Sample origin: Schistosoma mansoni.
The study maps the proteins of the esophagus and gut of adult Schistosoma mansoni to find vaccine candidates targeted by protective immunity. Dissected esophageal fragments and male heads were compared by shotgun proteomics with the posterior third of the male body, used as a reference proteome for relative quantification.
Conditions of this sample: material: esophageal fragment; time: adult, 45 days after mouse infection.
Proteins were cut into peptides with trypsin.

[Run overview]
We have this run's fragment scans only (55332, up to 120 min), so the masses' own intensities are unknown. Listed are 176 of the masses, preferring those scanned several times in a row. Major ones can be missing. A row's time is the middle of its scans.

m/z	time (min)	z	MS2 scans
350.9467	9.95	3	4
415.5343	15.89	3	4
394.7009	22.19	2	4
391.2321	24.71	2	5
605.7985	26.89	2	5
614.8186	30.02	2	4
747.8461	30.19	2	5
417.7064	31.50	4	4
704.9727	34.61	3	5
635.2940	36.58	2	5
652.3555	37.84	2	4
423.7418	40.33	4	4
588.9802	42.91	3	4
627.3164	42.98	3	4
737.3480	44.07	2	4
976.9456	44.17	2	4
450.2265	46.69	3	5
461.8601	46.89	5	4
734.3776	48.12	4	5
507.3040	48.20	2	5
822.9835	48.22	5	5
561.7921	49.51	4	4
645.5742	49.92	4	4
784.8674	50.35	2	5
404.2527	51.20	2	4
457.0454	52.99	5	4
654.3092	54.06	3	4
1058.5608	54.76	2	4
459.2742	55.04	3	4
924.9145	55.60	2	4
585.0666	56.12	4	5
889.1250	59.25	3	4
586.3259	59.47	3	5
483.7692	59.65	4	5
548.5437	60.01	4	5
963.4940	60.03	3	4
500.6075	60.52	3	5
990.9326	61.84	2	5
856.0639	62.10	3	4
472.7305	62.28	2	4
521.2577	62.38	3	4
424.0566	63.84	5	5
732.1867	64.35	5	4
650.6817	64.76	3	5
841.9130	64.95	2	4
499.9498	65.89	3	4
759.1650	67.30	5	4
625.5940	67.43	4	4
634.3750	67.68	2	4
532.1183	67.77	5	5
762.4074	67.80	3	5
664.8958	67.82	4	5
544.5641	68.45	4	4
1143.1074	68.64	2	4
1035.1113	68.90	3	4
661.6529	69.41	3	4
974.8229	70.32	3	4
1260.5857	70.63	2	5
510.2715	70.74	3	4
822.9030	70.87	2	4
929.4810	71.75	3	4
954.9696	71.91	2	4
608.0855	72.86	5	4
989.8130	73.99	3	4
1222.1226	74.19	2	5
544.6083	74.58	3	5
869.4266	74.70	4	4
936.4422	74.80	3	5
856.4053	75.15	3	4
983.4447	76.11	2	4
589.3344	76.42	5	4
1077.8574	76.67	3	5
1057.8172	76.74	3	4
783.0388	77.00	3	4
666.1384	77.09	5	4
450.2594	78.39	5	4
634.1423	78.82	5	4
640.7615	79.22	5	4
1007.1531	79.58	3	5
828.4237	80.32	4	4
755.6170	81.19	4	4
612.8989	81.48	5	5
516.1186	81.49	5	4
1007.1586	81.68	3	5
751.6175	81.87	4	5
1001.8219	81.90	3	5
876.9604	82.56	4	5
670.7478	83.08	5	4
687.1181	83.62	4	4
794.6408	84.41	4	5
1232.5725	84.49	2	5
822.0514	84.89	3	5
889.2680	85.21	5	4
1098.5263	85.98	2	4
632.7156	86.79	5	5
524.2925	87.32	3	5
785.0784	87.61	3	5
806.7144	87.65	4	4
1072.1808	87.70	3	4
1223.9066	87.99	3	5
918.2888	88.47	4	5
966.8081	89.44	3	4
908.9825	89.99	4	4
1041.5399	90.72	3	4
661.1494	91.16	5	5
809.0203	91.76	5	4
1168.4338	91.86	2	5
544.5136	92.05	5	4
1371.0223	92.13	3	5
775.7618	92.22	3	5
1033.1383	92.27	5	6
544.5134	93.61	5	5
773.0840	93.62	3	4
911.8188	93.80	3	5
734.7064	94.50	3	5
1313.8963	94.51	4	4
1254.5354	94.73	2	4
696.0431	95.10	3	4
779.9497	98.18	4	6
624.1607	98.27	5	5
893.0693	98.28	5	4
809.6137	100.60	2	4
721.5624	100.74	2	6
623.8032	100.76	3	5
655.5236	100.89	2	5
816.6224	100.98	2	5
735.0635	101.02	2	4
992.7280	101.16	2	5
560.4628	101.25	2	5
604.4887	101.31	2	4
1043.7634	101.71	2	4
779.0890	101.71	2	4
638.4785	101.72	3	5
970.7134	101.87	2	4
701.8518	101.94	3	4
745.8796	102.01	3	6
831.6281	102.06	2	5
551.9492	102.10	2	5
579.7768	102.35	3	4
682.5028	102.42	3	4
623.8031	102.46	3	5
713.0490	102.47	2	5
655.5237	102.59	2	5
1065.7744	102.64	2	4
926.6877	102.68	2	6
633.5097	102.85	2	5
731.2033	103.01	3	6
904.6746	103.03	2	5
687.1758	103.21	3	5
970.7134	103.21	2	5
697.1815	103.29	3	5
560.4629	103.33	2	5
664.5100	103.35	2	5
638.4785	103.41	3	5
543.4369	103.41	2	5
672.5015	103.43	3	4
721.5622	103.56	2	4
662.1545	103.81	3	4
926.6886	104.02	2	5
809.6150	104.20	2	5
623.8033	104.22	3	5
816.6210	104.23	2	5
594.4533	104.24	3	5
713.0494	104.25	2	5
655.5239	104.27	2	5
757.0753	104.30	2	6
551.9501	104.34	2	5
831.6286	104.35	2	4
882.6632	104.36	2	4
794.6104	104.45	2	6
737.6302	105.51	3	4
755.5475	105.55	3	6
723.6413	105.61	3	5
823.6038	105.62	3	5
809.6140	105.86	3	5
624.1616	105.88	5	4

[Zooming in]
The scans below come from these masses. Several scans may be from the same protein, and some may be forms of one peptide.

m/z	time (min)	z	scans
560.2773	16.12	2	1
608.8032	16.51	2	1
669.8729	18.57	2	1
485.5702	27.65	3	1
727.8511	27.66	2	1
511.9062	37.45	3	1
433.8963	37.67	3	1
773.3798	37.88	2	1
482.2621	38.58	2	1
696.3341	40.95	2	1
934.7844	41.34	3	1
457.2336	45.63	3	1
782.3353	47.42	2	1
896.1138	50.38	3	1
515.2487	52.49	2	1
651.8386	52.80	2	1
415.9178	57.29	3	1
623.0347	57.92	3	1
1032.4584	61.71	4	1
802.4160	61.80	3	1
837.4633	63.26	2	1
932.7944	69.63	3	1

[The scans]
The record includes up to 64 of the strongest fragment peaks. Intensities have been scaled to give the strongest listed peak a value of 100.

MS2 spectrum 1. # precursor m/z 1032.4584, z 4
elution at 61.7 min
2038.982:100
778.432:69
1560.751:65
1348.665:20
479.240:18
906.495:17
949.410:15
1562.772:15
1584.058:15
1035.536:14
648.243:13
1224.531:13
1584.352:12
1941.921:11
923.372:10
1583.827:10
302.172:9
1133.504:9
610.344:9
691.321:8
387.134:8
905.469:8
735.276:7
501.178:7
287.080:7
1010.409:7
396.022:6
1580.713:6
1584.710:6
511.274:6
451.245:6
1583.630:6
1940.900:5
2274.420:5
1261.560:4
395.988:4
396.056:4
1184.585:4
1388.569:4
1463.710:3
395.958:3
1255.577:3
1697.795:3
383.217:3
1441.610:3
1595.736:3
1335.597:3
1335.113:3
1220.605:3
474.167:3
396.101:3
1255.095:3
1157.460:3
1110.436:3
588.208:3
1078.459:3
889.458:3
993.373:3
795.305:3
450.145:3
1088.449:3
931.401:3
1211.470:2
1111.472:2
Peptide call: TISPC[Carbamidomethyl]ENFFQYAC[Carbamidomethyl]GSYYPPFHPDQNAEQPAVQAHR - 99%
Protein: Family M13 non-peptidase homologue (M13 family) (A0A3Q0KBE3)
Fragment annotation: 383.217 is y3 | 511.274 is y4 | 610.344 is y5 | 778.432 is y7 | 906.495 is y8 | 1035.536 is y9 | 1220.605 is y11 | 1348.665 is y12 | 1463.710 is y13 | 1560.751 is y14 | 1697.795 is y15 | 1941.921 is y17 | 2038.982 is y18 | 1255.095 is y22++ | 1335.113 is y23++ | 302.172 is b3 | 949.410 is b8 | 1224.531 is b10 | 889.458 is y8-NH3 | 1580.713 is y27-H2O++ | 931.401 is b8-H2O | 1078.459 is b9-H2O | 1441.610 is b12-NH3 | 387.134 is internal PC[Carbamidomethyl]E | 474.167 is internal SPC[Carbamidomethyl]E | 479.240 is internal PPFH | 501.178 is internal PC[Carbamidomethyl]EN | 648.243 is internal PC[Carbamidomethyl]ENF | 691.321 is internal PPFHPD

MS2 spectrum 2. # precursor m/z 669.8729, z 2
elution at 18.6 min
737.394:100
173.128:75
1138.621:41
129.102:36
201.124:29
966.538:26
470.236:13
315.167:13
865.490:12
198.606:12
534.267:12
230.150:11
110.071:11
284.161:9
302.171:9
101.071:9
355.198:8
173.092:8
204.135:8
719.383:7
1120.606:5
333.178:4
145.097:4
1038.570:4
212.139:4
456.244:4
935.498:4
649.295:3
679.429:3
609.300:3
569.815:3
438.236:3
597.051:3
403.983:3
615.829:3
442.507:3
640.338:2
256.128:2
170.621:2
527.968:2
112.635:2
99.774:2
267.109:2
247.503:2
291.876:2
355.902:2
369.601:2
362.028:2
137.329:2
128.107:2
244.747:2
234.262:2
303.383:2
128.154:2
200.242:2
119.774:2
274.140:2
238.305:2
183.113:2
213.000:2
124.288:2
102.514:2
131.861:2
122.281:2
Peptide call: TVTATKPGLHEGK - 99%
Protein: Ig-like domain-containing protein (A0A5K4FAN4)
Fragment annotation: 204.135 is y2 | 333.178 is y3 | 470.236 is y4 | 640.338 is y6 | 737.394 is y7 | 865.490 is y8 | 966.538 is y9 | 1138.621 is y11 | 569.815 is y11++ | 201.124 is b2 | 302.171 is b3 | 129.102 is y1-H2O | 315.167 is y3-H2O | 719.383 is y7-H2O | 1120.606 is y11-H2O | 183.113 is b2-H2O | 284.161 is b3-H2O | 355.198 is b4-H2O | 456.244 is b5-H2O | 173.128 is a2 | 145.097 is internal TA-CO | 173.092 is internal TA | 212.139 is internal TK-H2O | 230.150 is internal TK | 256.128 is internal TAT-H2O | 267.109 is internal HE | 274.140 is internal TAT | 534.267 is internal PGLHE | 110.071 is imm(H)

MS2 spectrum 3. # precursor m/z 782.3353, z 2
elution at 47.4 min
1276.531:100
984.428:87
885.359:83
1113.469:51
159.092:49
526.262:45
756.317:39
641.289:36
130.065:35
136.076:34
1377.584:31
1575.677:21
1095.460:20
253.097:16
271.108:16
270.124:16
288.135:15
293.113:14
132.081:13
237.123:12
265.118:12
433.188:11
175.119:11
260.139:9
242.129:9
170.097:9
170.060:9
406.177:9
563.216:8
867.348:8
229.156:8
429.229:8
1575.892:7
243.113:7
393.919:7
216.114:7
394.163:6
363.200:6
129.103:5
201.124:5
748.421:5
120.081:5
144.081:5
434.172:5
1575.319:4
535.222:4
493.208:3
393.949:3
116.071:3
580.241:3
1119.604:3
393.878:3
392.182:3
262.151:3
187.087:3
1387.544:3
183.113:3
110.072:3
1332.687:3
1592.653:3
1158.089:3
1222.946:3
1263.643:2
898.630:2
Peptide call: WTYEVEDDYTSR - 99%
Protein: Ig-like domain-containing protein (A0A5K4FAN4)
Fragment annotation: 175.119 is y1 | 262.151 is y2 | 363.200 is y3 | 526.262 is y4 | 641.289 is y5 | 756.317 is y6 | 885.359 is y7 | 984.428 is y8 | 1113.469 is y9 | 1276.531 is y10 | 1377.584 is y11 | 288.135 is b2 | 580.241 is b4 | 867.348 is y7-H2O | 1095.460 is y9-H2O | 270.124 is b2-H2O | 433.188 is b3-H2O | 260.139 is a2 | 237.123 is internal TY-CO | 265.118 is internal TY | 293.113 is internal YE | 392.182 is internal YEV | 394.163 is internal TYE | 136.076 is imm(Y) | 159.092 is imm(W)

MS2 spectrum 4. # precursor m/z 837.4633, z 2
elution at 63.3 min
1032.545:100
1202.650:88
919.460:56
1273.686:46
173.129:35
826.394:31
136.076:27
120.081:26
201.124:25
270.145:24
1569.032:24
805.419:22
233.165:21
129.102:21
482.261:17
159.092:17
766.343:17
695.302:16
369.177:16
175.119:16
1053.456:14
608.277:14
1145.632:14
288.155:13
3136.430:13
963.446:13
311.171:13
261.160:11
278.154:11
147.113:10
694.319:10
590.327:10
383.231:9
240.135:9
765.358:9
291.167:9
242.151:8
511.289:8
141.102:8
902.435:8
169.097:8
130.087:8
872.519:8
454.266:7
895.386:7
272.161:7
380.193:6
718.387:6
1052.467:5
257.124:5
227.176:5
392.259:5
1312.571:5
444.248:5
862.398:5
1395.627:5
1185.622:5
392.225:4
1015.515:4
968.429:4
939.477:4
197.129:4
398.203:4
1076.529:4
Peptide call: SISLAGILNSQSNTLR - 99%
Protein: Ig-like domain-containing protein (A0A5K4FAN4)
Fragment annotation: 175.119 is y1 | 590.327 is y5 | 718.387 is y6 | 805.419 is y7 | 919.460 is y8 | 1032.545 is y9 | 1145.632 is y10 | 1202.650 is y11 | 1273.686 is y12 | 201.124 is b2 | 288.155 is b3 | 902.435 is y8-NH3 | 1015.515 is y9-NH3 | 1185.622 is y11-NH3 | 270.145 is b3-H2O | 383.231 is b4-H2O | 454.266 is b5-H2O | 511.289 is b6-H2O | 173.129 is a2 | 227.176 is internal IL | 242.151 is internal LAG | 272.161 is internal SLA

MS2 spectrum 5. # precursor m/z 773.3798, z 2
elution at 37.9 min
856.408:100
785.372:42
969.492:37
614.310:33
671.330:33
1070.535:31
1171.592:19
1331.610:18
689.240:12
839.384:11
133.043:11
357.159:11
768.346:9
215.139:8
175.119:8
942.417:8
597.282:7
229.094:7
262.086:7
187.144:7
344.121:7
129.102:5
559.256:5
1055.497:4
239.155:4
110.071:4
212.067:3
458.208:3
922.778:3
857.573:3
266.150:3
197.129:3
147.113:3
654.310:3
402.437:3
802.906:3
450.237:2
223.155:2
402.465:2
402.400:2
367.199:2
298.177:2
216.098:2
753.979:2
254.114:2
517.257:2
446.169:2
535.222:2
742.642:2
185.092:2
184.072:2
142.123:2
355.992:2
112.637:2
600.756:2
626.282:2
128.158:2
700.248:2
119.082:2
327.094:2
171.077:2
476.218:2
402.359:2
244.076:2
Peptide call: LTC[Carbamidomethyl]TTIANGPPNMR - 99%
Protein: Ig-like domain-containing protein (A0A5K4FAN4)
Fragment annotation: 175.119 is y1 | 517.257 is y4 | 614.310 is y5 | 671.330 is y6 | 785.372 is y7 | 856.408 is y8 | 969.492 is y9 | 1070.535 is y10 | 1171.592 is y11 | 1331.610 is y12 | 215.139 is b2 | 476.218 is b4 | 597.282 is y5-NH3 | 654.310 is y6-NH3 | 768.346 is y7-NH3 | 839.384 is y8-NH3 | 197.129 is b2-H2O | 357.159 is b3-H2O | 458.208 is b4-H2O | 559.256 is b5-H2O | 187.144 is a2 | 244.076 is internal TC[Carbamidomethyl]-H2O | 262.086 is internal TC[Carbamidomethyl] | 133.043 is imm(C(cam))

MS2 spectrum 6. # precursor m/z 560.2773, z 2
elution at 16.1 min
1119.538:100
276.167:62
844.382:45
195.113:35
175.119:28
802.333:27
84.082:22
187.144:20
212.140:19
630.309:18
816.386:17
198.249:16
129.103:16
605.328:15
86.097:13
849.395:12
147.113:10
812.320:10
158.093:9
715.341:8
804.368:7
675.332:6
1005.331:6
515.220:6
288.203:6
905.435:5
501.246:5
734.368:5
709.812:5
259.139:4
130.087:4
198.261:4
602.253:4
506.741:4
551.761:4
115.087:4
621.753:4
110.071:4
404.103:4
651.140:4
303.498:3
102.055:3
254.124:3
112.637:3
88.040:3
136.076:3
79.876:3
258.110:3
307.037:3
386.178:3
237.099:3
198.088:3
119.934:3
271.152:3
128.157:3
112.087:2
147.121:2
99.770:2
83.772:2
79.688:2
Peptide call: NRDESIETR - 90%
Protein: Ig-like domain-containing protein (A0A5K4FAN4)
Fragment annotation: 175.119 is y1 | 276.167 is y2 | 605.328 is y5 | 734.368 is y6 | 849.395 is y7 | 271.152 is b2 | 386.178 is b3 | 515.220 is b4 | 258.110 is b4++ | 602.253 is b5 | 715.341 is b6 | 844.382 is b7 | 158.093 is y1-NH3 | 259.139 is y2-NH3 | 254.124 is b2-NH3 | 816.386 is a7 | 551.761 is prec-NH3++ | 1119.538 is prec | 86.097 is imm(L/I) | 88.040 is imm(D) | 102.055 is imm(E) | 112.087 is imm(R-NH3)

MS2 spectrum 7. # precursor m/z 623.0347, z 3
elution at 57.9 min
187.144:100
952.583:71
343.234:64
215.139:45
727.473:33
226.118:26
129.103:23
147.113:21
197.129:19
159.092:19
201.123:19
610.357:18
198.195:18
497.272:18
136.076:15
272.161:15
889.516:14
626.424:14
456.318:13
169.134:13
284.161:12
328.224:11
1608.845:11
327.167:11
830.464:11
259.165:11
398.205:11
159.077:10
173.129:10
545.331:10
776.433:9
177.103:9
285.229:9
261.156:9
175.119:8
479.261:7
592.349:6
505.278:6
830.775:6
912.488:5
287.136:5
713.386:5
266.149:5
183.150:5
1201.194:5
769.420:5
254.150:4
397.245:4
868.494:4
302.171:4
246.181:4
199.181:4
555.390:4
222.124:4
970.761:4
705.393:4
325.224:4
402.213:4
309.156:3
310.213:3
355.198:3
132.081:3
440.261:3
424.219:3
Peptide call: TILTSISAQPQTAVIPVK - 99%
Protein: Ig-like domain-containing protein (A0A5K4FAN4)
Fragment annotation: 147.113 is y1 | 246.181 is y2 | 343.234 is y3 | 456.318 is y4 | 555.390 is y5 | 626.424 is y6 | 727.473 is y7 | 952.583 is y9 | 215.139 is b2 | 328.224 is b3 | 129.103 is y1-H2O | 325.224 is y3-H2O | 197.129 is b2-H2O | 310.213 is b3-H2O | 187.144 is a2 | 159.077 is internal SA | 173.129 is internal SI-CO | 201.123 is internal SI | 226.118 is internal QP | 254.150 is internal ISA-H2O | 272.161 is internal ISA | 284.161 is internal LTS-H2O | 287.136 is internal SAQ | 302.171 is internal LTS | 309.156 is internal PQT-H2O | 327.167 is internal PQT | 398.205 is internal PQTA | 497.272 is internal PQTAV | 610.357 is internal PQTAVI
Apparently also in the isolation window: IPM[Oxidation]LASLPNFK/2 at m/z 623.85, with 505.278 is y4 | 705.393 is y6 | 776.433 is y7 | 889.516 is y8

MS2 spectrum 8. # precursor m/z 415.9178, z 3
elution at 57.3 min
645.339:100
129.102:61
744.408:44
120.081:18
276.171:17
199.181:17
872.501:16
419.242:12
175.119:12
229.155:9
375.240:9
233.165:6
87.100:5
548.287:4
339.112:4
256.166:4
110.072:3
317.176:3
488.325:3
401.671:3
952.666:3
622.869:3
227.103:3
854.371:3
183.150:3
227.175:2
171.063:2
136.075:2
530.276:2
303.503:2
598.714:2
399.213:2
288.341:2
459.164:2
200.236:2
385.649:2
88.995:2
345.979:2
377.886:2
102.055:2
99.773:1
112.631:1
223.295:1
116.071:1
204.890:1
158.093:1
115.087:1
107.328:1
Peptide call: ILFKVPEIMR - 99%
Protein: Family M13 non-peptidase homologue (M13 family) (A0A3Q0KBE3)
Fragment annotation: 175.119 is y1 | 419.242 is y3 | 548.287 is y4 | 645.339 is y5 | 744.408 is y6 | 872.501 is y7 | 227.175 is b2 | 158.093 is y1-NH3 | 530.276 is y4-H2O | 199.181 is a2 | 227.103 is internal PE | 276.171 is internal FK | 375.240 is internal FKV | 488.325 is internal LFKV | 102.055 is imm(E) | 120.081 is imm(F)

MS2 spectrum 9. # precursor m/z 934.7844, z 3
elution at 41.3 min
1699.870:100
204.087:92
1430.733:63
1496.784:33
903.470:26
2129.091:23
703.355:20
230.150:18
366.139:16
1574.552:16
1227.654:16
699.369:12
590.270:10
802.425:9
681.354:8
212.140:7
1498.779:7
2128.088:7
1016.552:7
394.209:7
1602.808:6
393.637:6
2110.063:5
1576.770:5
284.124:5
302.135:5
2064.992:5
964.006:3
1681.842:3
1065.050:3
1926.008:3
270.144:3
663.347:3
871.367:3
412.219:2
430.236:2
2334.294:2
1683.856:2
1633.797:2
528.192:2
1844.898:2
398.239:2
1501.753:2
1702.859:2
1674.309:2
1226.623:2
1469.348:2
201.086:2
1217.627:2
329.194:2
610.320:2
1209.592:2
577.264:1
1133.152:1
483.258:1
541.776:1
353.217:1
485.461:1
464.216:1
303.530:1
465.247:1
Peptide call: EATKPTAPNITVLC[Carbamidomethyl]TGPR plus an N-glycan near 876 Da; its composition is open - 90%
Protein: Ig-like domain-containing protein (A0A5K4FAN4)
Fragment annotation: 329.194 is y3 | 590.270 is y5 | 703.355 is y6 | 802.425 is y7 | 903.470 is y8 | 1016.552 is y9 | 1227.654 is y11 | 201.086 is b2 | 302.135 is b3 | 430.236 is b4 | 699.369 is b7 | 1496.784 is b14 | 284.124 is b3-H2O | 412.219 is b4-H2O | 610.320 is b6-H2O | 681.354 is b7-H2O | 204.087 is HexNAc | 366.139 is HexHexNAc | 528.192 is Hex2HexNAc | 1065.050 is Y1++ | 1926.008 is Y0 | 2129.091 is Y1 | 212.140 is internal TK-H2O | 230.150 is internal TK | 270.144 is internal PTA | 398.239 is internal ATKP

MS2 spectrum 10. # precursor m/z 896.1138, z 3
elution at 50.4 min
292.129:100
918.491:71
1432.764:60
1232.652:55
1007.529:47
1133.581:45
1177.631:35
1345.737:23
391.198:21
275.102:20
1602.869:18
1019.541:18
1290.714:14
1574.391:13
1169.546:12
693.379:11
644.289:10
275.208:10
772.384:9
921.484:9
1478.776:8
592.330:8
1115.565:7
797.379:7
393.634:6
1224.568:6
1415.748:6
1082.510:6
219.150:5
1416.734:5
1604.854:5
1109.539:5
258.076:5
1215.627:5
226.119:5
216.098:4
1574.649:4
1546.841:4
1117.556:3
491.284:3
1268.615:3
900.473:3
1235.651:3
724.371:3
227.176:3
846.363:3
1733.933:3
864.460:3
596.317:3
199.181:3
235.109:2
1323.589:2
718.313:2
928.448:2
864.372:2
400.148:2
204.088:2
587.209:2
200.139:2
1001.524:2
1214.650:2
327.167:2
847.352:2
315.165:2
Peptide call: YQVFSDNTEGISIVNTPQTTTDKK - 99%
Protein: Family M13 non-peptidase homologue (M13 family) (A0A3Q0KBE3)
Fragment annotation: 275.208 is y2 | 491.284 is y4 | 592.330 is y5 | 693.379 is y6 | 918.491 is y8 | 1019.541 is y9 | 1133.581 is y10 | 1232.652 is y11 | 1345.737 is y12 | 1432.764 is y13 | 1602.869 is y15 | 292.129 is b2 | 391.198 is b3 | 900.473 is y8-H2O | 1001.524 is y9-H2O | 1115.565 is y10-H2O | 1214.650 is y11-H2O | 1215.627 is y11-NH3 | 1415.748 is y13-NH3 | 275.102 is b2-NH3 | 1323.589 is b12-H2O | 216.098 is internal NT | 226.119 is internal PQ | 235.109 is internal FS | 315.165 is internal VNT | 327.167 is internal TPQ | 644.289 is internal PQTTTD
Apparently also in the isolation window: VAESHYQLGTTYAVSGDLGNASSSFK/3 at m/z 897.10, with 797.379 is y8 | 928.448 is b8 | 1082.510 is y11 | 1169.546 is y12 | 1268.615 is y13

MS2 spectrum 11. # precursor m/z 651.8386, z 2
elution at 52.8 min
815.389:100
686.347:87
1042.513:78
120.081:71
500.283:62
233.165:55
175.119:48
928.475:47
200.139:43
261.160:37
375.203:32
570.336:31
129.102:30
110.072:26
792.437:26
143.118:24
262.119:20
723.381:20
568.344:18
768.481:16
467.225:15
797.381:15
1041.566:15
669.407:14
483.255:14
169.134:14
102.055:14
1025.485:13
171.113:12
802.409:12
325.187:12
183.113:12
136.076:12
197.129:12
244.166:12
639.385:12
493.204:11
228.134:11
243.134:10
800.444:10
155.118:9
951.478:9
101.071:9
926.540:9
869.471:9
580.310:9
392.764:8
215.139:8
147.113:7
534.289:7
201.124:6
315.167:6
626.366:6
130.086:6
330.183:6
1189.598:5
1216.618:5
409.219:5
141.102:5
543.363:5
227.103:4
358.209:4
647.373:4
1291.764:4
Peptide call: IFNIEGEPLDR - 99%
Protein: Ig-like domain-containing protein (A0A5K4FAN4)
Fragment annotation: 175.119 is y1 | 500.283 is y4 | 315.167 is y5++ | 686.347 is y6 | 815.389 is y7 | 928.475 is y8 | 1042.513 is y9 | 261.160 is b2 | 375.203 is b3 | 483.255 is y4-NH3 | 797.381 is y7-H2O | 1025.485 is y9-NH3 | 233.165 is a2 | 200.139 is internal NI-CO | 215.139 is internal IE-CO | 227.103 is internal EP | 228.134 is internal NI | 243.134 is internal IE | 262.119 is internal FN | 102.055 is imm(E) | 120.081 is imm(F)
Apparently also in the isolation window: VAPEEHPVLLTEAPLNPK/3 at m/z 652.03, with 147.113 is y1 | 171.113 is b2 | 244.166 is y2 | 358.209 is y3 | 568.344 is y5 | 639.385 is y6 | 869.471 is y8 | 1291.764 is y12

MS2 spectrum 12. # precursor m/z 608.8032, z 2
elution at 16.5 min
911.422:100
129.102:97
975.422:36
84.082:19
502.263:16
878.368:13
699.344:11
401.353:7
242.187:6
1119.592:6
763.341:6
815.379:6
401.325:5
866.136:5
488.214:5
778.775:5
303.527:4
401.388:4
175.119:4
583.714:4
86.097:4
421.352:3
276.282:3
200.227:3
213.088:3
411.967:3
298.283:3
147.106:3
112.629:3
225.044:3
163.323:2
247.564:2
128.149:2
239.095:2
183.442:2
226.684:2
Peptide call: LKPDNM[Oxidation]PTER - 98%
Protein: Ig-like domain-containing protein (A0A5K4FAN4)
Fragment annotation: 175.119 is y1 | 502.263 is y4 | 763.341 is y6 | 878.368 is y7 | 975.422 is y8 | 488.214 is y8++ | 242.187 is b2 | 699.344 is y6-CH4SO | 911.422 is y8-CH4SO | 84.082 is imm(K-NH3) | 86.097 is imm(L/I)

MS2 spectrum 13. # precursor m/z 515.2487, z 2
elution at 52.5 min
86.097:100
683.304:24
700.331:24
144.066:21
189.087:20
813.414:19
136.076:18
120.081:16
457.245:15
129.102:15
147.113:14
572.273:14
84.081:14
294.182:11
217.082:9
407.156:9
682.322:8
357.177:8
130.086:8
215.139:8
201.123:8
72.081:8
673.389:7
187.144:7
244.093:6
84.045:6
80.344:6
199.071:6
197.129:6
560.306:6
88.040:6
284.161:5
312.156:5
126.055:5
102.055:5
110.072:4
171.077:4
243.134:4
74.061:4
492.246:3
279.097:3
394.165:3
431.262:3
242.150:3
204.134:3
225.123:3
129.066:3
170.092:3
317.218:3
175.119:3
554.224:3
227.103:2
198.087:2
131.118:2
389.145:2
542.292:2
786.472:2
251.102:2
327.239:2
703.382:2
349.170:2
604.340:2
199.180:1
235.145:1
Peptide call: DTIQDYFK - 99%
Protein: Family M13 non-peptidase homologue (M13 family) (A0A3Q0KBE3)
Fragment annotation: 147.113 is y1 | 294.182 is y2 | 457.245 is y3 | 572.273 is y4 | 700.331 is y5 | 813.414 is y6 | 217.082 is b2 | 129.102 is y1-H2O | 130.086 is y1-NH3 | 682.322 is y5-H2O | 683.304 is y5-NH3 | 199.071 is b2-H2O | 312.156 is b3-H2O | 88.040 is a1 | 189.087 is a2 | 187.144 is internal TI-CO | 197.129 is internal TI-H2O | 215.139 is internal TI | 242.150 is internal IQ | 244.093 is internal QD | 251.102 is internal DY-CO | 279.097 is internal DY | 357.177 is internal IQD | 407.156 is internal QDY | 554.224 is internal QDYF | 74.061 is imm(T) | 84.045 is imm(Q-NH3) | 84.081 is imm(K-NH3) | 86.097 is imm(L/I) | 120.081 is imm(F) | 136.076 is imm(Y)
Apparently also in the isolation window: ELLLENLGK/2 at m/z 514.80, with 204.134 is y2 | 243.134 is b2 | 317.218 is y3 | 431.262 is y4 | 560.306 is y5 | 673.389 is y6 | 786.472 is y7

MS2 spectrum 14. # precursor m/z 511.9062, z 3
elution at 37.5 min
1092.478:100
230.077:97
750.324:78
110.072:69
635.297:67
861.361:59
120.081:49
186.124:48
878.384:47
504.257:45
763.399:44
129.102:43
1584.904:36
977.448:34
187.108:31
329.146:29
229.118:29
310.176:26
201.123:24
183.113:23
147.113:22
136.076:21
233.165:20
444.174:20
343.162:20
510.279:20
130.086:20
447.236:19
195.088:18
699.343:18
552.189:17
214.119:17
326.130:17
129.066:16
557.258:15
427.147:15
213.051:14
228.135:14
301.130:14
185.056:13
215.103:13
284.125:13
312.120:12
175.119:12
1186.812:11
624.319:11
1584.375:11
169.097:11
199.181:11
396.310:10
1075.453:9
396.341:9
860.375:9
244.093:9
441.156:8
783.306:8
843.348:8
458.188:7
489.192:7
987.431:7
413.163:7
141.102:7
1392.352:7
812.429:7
Peptide call: IDNVDVQDMGHYK - 99%
Protein: Ig-like domain-containing protein (A0A5K4FAN4)
Fragment annotation: 147.113 is y1 | 310.176 is y2 | 447.236 is y3 | 504.257 is y4 | 635.297 is y5 | 750.324 is y6 | 878.384 is y7 | 977.448 is y8 | 1092.478 is y9 | 229.118 is b2 | 343.162 is b3 | 557.258 is b5 | 129.102 is y1-H2O | 130.086 is y1-NH3 | 860.375 is y7-H2O | 861.361 is y7-NH3 | 1075.453 is y9-NH3 | 201.123 is a2 | 186.124 is internal NV-CO | 187.108 is internal VD-CO | 195.088 is internal GH | 214.119 is internal NV | 215.103 is internal VD | 228.135 is internal VQ | 230.077 is internal DN | 244.093 is internal QD | 301.130 is internal HY | 326.130 is internal MGH | 329.146 is internal DNV | 441.156 is internal DMGH | 444.174 is internal DNVD | 458.188 is internal DVQD | 489.192 is internal MGHY | 110.072 is imm(H) | 136.076 is imm(Y)

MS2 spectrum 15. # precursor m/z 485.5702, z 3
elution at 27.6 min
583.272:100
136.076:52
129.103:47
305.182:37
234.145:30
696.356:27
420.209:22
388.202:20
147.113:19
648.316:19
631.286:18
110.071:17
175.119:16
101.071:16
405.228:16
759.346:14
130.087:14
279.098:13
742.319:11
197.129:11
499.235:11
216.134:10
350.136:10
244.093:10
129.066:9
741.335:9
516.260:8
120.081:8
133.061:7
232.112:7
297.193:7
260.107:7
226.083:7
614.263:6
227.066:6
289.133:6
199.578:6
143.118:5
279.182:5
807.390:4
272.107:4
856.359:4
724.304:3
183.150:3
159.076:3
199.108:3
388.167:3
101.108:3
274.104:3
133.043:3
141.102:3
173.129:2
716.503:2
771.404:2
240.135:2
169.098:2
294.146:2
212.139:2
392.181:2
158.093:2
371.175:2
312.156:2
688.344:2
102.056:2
Peptide call: KC[Carbamidomethyl]VQDQIYDASK - 99%
Protein: Family M13 non-peptidase homologue (M13 family) (A0A3Q0KBE3)
Fragment annotation: 147.113 is y1 | 234.145 is y2 | 305.182 is y3 | 420.209 is y4 | 583.272 is y5 | 696.356 is y6 | 289.133 is b2 | 388.202 is b3 | 516.260 is b4 | 631.286 is b5 | 759.346 is b6 | 129.103 is y1-H2O | 130.087 is y1-NH3 | 216.134 is y2-H2O | 807.390 is y7-NH3 | 272.107 is b2-NH3 | 371.175 is b3-NH3 | 499.235 is b4-NH3 | 614.263 is b5-NH3 | 741.335 is b6-H2O | 742.319 is b6-NH3 | 101.108 is a1 | 159.076 is internal AS | 232.112 is internal C[Carbamidomethyl]V-CO | 244.093 is internal QD | 260.107 is internal C[Carbamidomethyl]V | 274.104 is internal DAS | 279.098 is internal YD | 350.136 is internal YDA | 388.167 is internal C[Carbamidomethyl]VQ | 392.181 is internal IYD | 101.071 is imm(Q) | 133.043 is imm(C(cam)) | 136.076 is imm(Y)

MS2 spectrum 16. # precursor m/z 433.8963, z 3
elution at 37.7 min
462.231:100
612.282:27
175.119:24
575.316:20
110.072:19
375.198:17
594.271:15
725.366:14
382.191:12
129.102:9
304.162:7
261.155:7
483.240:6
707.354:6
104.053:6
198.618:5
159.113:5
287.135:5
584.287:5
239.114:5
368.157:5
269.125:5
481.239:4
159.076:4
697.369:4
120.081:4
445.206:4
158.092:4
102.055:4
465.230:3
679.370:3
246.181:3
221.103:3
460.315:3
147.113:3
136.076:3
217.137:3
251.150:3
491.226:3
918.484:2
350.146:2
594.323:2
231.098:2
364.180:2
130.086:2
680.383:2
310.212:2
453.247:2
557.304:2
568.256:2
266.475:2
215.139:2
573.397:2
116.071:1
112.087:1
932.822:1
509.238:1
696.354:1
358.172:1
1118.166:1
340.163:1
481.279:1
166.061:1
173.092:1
Peptide call: MIHTELLSAER - 99%
Protein: Ig-like domain-containing protein (A0A5K4FAN4)
Fragment annotation: 175.119 is y1 | 304.162 is y2 | 375.198 is y3 | 462.231 is y4 | 575.316 is y5 | 918.484 is y8 | 382.191 is b3 | 483.240 is b4 | 612.282 is b5 | 725.366 is b6 | 158.092 is y1-NH3 | 287.135 is y2-NH3 | 358.172 is y3-NH3 | 445.206 is y4-NH3 | 557.304 is y5-H2O | 364.180 is b3-H2O | 465.230 is b4-H2O | 594.271 is b5-H2O | 707.354 is b6-H2O | 217.137 is a2 | 584.287 is a5 | 697.369 is a6 | 159.076 is internal SA | 221.103 is internal HT-H2O | 231.098 is internal TE | 239.114 is internal HT | 251.150 is internal IH | 350.146 is internal HTE-H2O | 368.157 is internal HTE | 481.239 is internal IHTE | 102.055 is imm(E) | 104.053 is imm(M) | 110.072 is imm(H) | 112.087 is imm(R-NH3)

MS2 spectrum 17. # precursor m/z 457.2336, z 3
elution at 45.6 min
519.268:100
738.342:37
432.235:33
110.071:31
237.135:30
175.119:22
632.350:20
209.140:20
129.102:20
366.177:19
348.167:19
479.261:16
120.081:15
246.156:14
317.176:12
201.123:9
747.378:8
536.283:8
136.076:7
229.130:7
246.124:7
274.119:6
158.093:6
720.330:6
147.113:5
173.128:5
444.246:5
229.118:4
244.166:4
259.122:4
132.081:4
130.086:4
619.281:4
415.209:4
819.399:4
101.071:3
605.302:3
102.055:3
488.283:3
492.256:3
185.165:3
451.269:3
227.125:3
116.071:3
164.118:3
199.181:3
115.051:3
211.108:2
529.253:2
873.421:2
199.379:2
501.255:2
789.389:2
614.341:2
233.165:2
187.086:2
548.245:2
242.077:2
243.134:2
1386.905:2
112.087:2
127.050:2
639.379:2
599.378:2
Peptide call: HVEIGSDLSWAR - 99%
Protein: Ig-like domain-containing protein (A0A5K4FAN4)
Fragment annotation: 175.119 is y1 | 246.156 is y2 | 432.235 is y3 | 519.268 is y4 | 632.350 is y5 | 747.378 is y6 | 237.135 is b2 | 366.177 is b3 | 479.261 is b4 | 536.283 is b5 | 738.342 is b7 | 158.093 is y1-NH3 | 229.130 is y2-NH3 | 415.209 is y3-NH3 | 501.255 is y4-H2O | 614.341 is y5-H2O | 873.421 is y8-H2O | 348.167 is b3-H2O | 605.302 is b6-H2O | 720.330 is b7-H2O | 209.140 is a2 | 451.269 is a4 | 173.128 is internal LS-CO | 201.123 is internal LS | 211.108 is internal VE-H2O | 229.118 is internal VE | 243.134 is internal EI | 246.124 is internal SW-CO | 274.119 is internal SW | 102.055 is imm(E) | 110.071 is imm(H) | 112.087 is imm(R-NH3)

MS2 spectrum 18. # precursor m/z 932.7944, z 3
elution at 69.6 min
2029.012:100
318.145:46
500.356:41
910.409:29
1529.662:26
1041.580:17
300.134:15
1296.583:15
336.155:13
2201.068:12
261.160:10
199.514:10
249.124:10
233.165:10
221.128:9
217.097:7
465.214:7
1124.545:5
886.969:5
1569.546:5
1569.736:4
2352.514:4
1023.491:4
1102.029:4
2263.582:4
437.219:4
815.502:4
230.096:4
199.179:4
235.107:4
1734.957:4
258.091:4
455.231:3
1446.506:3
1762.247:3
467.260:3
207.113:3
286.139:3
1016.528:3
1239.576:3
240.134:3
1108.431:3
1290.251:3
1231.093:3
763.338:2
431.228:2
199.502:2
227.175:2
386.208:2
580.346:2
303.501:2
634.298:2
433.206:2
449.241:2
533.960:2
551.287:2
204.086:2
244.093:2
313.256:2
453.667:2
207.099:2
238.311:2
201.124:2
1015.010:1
Peptide call: FSTFLGDPC[Carbamidomethyl]PYEGGARPELSDLLVR - 90%
Protein: Ig-like domain-containing protein (A0A5K4FAN4)
Fragment annotation: 500.356 is y4 | 815.502 is y7 | 1041.580 is y9 | 2029.012 is y18 | 1015.010 is y18++ | 2201.068 is y20 | 1231.093 is y22++ | 235.107 is b2 | 336.155 is b3 | 217.097 is b2-H2O | 318.145 is b3-H2O | 465.214 is b4-H2O | 207.113 is a2 | 199.179 is internal LL-CO | 201.124 is internal LS | 221.128 is internal TF-CO | 227.175 is internal LL | 230.096 is internal PC[Carbamidomethyl]-CO | 233.165 is internal FL-CO | 244.093 is internal EGG | 249.124 is internal TF | 258.091 is internal PC[Carbamidomethyl] | 261.160 is internal FL | 286.139 is internal LGD | 433.206 is internal FLGD | 449.241 is internal STFL

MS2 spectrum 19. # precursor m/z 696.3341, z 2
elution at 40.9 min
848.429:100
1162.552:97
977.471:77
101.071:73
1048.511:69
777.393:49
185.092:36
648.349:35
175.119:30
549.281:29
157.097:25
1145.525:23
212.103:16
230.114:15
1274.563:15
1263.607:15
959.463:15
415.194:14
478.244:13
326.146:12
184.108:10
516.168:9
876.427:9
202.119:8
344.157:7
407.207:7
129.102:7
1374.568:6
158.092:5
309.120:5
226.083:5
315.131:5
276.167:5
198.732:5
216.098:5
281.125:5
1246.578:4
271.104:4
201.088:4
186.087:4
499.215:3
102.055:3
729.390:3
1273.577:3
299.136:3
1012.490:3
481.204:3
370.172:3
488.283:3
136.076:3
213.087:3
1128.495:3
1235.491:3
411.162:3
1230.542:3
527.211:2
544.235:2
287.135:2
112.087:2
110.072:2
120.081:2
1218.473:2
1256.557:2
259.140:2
Peptide call: QTNDIVNVSNC[Carbamidomethyl]K - 90%
Protein: Kinesin motor domain-containing protein (A0A3Q0KVH4)
Fragment annotation: 1048.511 is y9 | 1162.552 is y10 | 1263.607 is y11 | 230.114 is b2 | 344.157 is b3 | 129.102 is y1-H2O | 1145.525 is y10-NH3 | 1246.578 is y11-NH3 | 212.103 is b2-H2O | 213.087 is b2-NH3 | 326.146 is b3-H2O | 101.071 is a1 | 202.119 is a2 | 415.194 is internal NVSN

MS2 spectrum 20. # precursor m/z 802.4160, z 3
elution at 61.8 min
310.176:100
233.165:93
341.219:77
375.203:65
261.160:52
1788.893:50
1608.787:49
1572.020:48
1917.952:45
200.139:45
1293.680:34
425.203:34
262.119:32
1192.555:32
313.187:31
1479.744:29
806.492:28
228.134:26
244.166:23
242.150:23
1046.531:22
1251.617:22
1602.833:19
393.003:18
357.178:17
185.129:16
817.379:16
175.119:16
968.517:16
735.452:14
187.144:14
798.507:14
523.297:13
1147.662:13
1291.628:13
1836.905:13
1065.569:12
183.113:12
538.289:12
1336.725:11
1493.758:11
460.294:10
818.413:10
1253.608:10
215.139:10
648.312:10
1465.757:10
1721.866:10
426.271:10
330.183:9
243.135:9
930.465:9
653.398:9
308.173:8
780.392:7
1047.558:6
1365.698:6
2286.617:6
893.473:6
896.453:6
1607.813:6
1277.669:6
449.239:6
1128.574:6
Compared with scan 11, the neutral mass is about 1102.56 Da heavier. The peaks in common include that scan's b2 and b3. Shifted by that mass: scan 11's y1 to 1277.669 (y10 here), y4 to 1602.833 (y13 here), y6 to 1788.893 (y15 here), y7 to 1917.952 (y16 here).
Peptide call: IFNIEGEPLDRVEINQIDYK - 99%
Protein: Ig-like domain-containing protein (A0A5K4FAN4)
Fragment annotation: 310.176 is y2 | 425.203 is y3 | 538.289 is y4 | 780.392 is y6 | 893.473 is y7 | 1277.669 is y10 | 1602.833 is y13 | 1788.893 is y15 | 1917.952 is y16 | 261.160 is b2 | 375.203 is b3 | 1128.574 is b10 | 1365.698 is b12-H2O | 1721.866 is b15-H2O | 233.165 is a2 | 357.178 is internal NIE
Apparently also in the isolation window: LQAIVQPPTINTETQTMVERPPPVILPPK/4 at m/z 802.70, with 242.150 is b2 | 244.166 is y2 | 313.187 is b3 | 341.219 is y3 | 426.271 is b4 | 653.398 is b6

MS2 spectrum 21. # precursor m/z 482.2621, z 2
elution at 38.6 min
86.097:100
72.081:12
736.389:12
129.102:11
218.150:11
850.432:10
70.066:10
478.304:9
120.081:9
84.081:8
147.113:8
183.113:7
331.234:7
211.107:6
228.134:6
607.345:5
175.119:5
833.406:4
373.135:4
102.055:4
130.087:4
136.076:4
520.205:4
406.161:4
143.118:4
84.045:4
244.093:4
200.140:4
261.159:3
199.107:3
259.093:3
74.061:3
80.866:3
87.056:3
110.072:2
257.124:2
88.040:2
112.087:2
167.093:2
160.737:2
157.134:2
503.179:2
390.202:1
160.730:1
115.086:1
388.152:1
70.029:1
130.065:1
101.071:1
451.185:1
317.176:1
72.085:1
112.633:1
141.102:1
Peptide call: LNEEFLAK - 99%
Protein: NAD-dependent protein deacetylase (Sirt2, T1VXA1)
Fragment annotation: 147.113 is y1 | 218.150 is y2 | 331.234 is y3 | 478.304 is y4 | 607.345 is y5 | 736.389 is y6 | 850.432 is y7 | 228.134 is b2 | 129.102 is y1-H2O | 130.087 is y1-NH3 | 833.406 is y7-NH3 | 211.107 is b2-NH3 | 200.140 is a2 | 244.093 is internal NE | 259.093 is internal EE | 261.159 is internal FL | 373.135 is internal NEE | 388.152 is internal EEF-H2O | 390.202 is internal EFL | 406.161 is internal EEF | 520.205 is internal NEEF | 84.045 is imm(E-H2O) | 84.081 is imm(K-NH3) | 86.097 is imm(L/I) | 87.056 is imm(N) | 102.055 is imm(E) | 120.081 is imm(F)

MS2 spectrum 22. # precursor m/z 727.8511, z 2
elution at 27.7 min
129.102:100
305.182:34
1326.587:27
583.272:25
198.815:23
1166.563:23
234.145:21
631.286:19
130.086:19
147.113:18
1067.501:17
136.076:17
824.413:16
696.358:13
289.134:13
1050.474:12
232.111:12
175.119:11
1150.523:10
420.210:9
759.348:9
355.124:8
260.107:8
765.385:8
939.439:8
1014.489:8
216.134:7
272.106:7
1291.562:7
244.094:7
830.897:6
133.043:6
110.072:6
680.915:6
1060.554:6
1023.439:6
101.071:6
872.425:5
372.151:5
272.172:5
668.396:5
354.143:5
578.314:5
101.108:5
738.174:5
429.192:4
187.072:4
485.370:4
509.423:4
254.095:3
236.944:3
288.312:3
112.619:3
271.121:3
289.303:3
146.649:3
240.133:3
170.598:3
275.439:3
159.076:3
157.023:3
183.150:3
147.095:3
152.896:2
The same neutral mass as scan 15, at another charge and at about the same time. The peaks in common include that scan's b5, b6, y1, y2, y3, y4, y5 and y6.
Peptide call: KC[Carbamidomethyl]VQDQIYDASK - 99%
Protein: Family M13 non-peptidase homologue (M13 family) (A0A3Q0KBE3)
Fragment annotation: 147.113 is y1 | 234.145 is y2 | 305.182 is y3 | 420.210 is y4 | 583.272 is y5 | 696.358 is y6 | 824.413 is y7 | 939.439 is y8 | 1067.501 is y9 | 1166.563 is y10 | 1326.587 is y11 | 289.134 is b2 | 631.286 is b5 | 759.348 is b6 | 872.425 is b7 | 1150.523 is b9 | 129.102 is y1-H2O | 130.086 is y1-NH3 | 216.134 is y2-H2O | 1050.474 is y9-NH3 | 271.121 is b2-H2O | 272.106 is b2-NH3 | 1291.562 is b11-NH3 | 101.108 is a1 | 159.076 is internal AS | 187.072 is internal DA | 232.111 is internal C[Carbamidomethyl]V-CO | 244.094 is internal QD | 260.107 is internal C[Carbamidomethyl]V | 372.151 is internal QDQ | 101.071 is imm(Q) | 133.043 is imm(C(cam)) | 136.076 is imm(Y)

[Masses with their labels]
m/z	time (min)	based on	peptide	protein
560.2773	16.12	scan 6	NRDESIETR	Ig-like domain-containing protein (A0A5K4FAN4)
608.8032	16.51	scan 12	LKPDNM[Oxidation]PTER	Ig-like domain-containing protein (A0A5K4FAN4)
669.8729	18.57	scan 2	TVTATKPGLHEGK	Ig-like domain-containing protein (A0A5K4FAN4)
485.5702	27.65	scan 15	KC[Carbamidomethyl]VQDQIYDASK	Family M13 non-peptidase homologue (M13 family) (A0A3Q0KBE3)
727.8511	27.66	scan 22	KC[Carbamidomethyl]VQDQIYDASK	Family M13 non-peptidase homologue (M13 family) (A0A3Q0KBE3)
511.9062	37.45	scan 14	IDNVDVQDMGHYK	Ig-like domain-containing protein (A0A5K4FAN4)
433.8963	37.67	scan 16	MIHTELLSAER	Ig-like domain-containing protein (A0A5K4FAN4)
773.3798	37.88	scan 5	LTC[Carbamidomethyl]TTIANGPPNMR	Ig-like domain-containing protein (A0A5K4FAN4)
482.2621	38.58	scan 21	LNEEFLAK	Sirt2
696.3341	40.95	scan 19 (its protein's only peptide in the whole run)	QTNDIVNVSNC[Carbamidomethyl]K	Kinesin motor domain-containing protein (A0A3Q0KVH4) (rests on one peptide)
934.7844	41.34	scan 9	EATKPTAPNITVLC[Carbamidomethyl]TGPR plus an N-glycan near 876 Da; its composition is open	Ig-like domain-containing protein (A0A5K4FAN4)
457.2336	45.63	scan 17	HVEIGSDLSWAR	Ig-like domain-containing protein (A0A5K4FAN4)
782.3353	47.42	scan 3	WTYEVEDDYTSR	Ig-like domain-containing protein (A0A5K4FAN4)
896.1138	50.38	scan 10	YQVFSDNTEGISIVNTPQTTTDKK	Family M13 non-peptidase homologue (M13 family) (A0A3Q0KBE3)
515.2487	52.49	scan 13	DTIQDYFK	Family M13 non-peptidase homologue (M13 family) (A0A3Q0KBE3)
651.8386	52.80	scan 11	IFNIEGEPLDR	Ig-like domain-containing protein (A0A5K4FAN4)
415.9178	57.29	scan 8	ILFKVPEIMR	Family M13 non-peptidase homologue (M13 family) (A0A3Q0KBE3)
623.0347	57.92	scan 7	TILTSISAQPQTAVIPVK	Ig-like domain-containing protein (A0A5K4FAN4)
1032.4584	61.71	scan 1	TISPC[Carbamidomethyl]ENFFQYAC[Carbamidomethyl]GSYYPPFHPDQNAEQPAVQAHR	Family M13 non-peptidase homologue (M13 family) (A0A3Q0KBE3)
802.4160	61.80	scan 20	IFNIEGEPLDRVEINQIDYK	Ig-like domain-containing protein (A0A5K4FAN4)
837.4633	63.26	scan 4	SISLAGILNSQSNTLR	Ig-like domain-containing protein (A0A5K4FAN4)
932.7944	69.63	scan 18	FSTFLGDPC[Carbamidomethyl]PYEGGARPELSDLLVR	Ig-like domain-containing protein (A0A5K4FAN4)

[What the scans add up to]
- Scans 1, 8, 10, 13, 15 and 22: 5 peptides of Family M13 non-peptidase homologue (M13 family) (A0A3Q0KBE3). These scans cover residues 23-46, 139-173, 182-189, 591-600 and 736-747 of its 878 residues.
- Scans 2, 3, 4, 5, 6, 7, 9, 11, 12, 14, 16, 17, 18 and 20: 14 peptides of Ig-like domain-containing protein (A0A5K4FAN4). These scans cover residues 59-70, 131-143, 232-256, 379-394, 497-507, 515-528, 654-662, 703-722, 767-784, 795-804, 851-868 and 922-946 of its 1092 residues.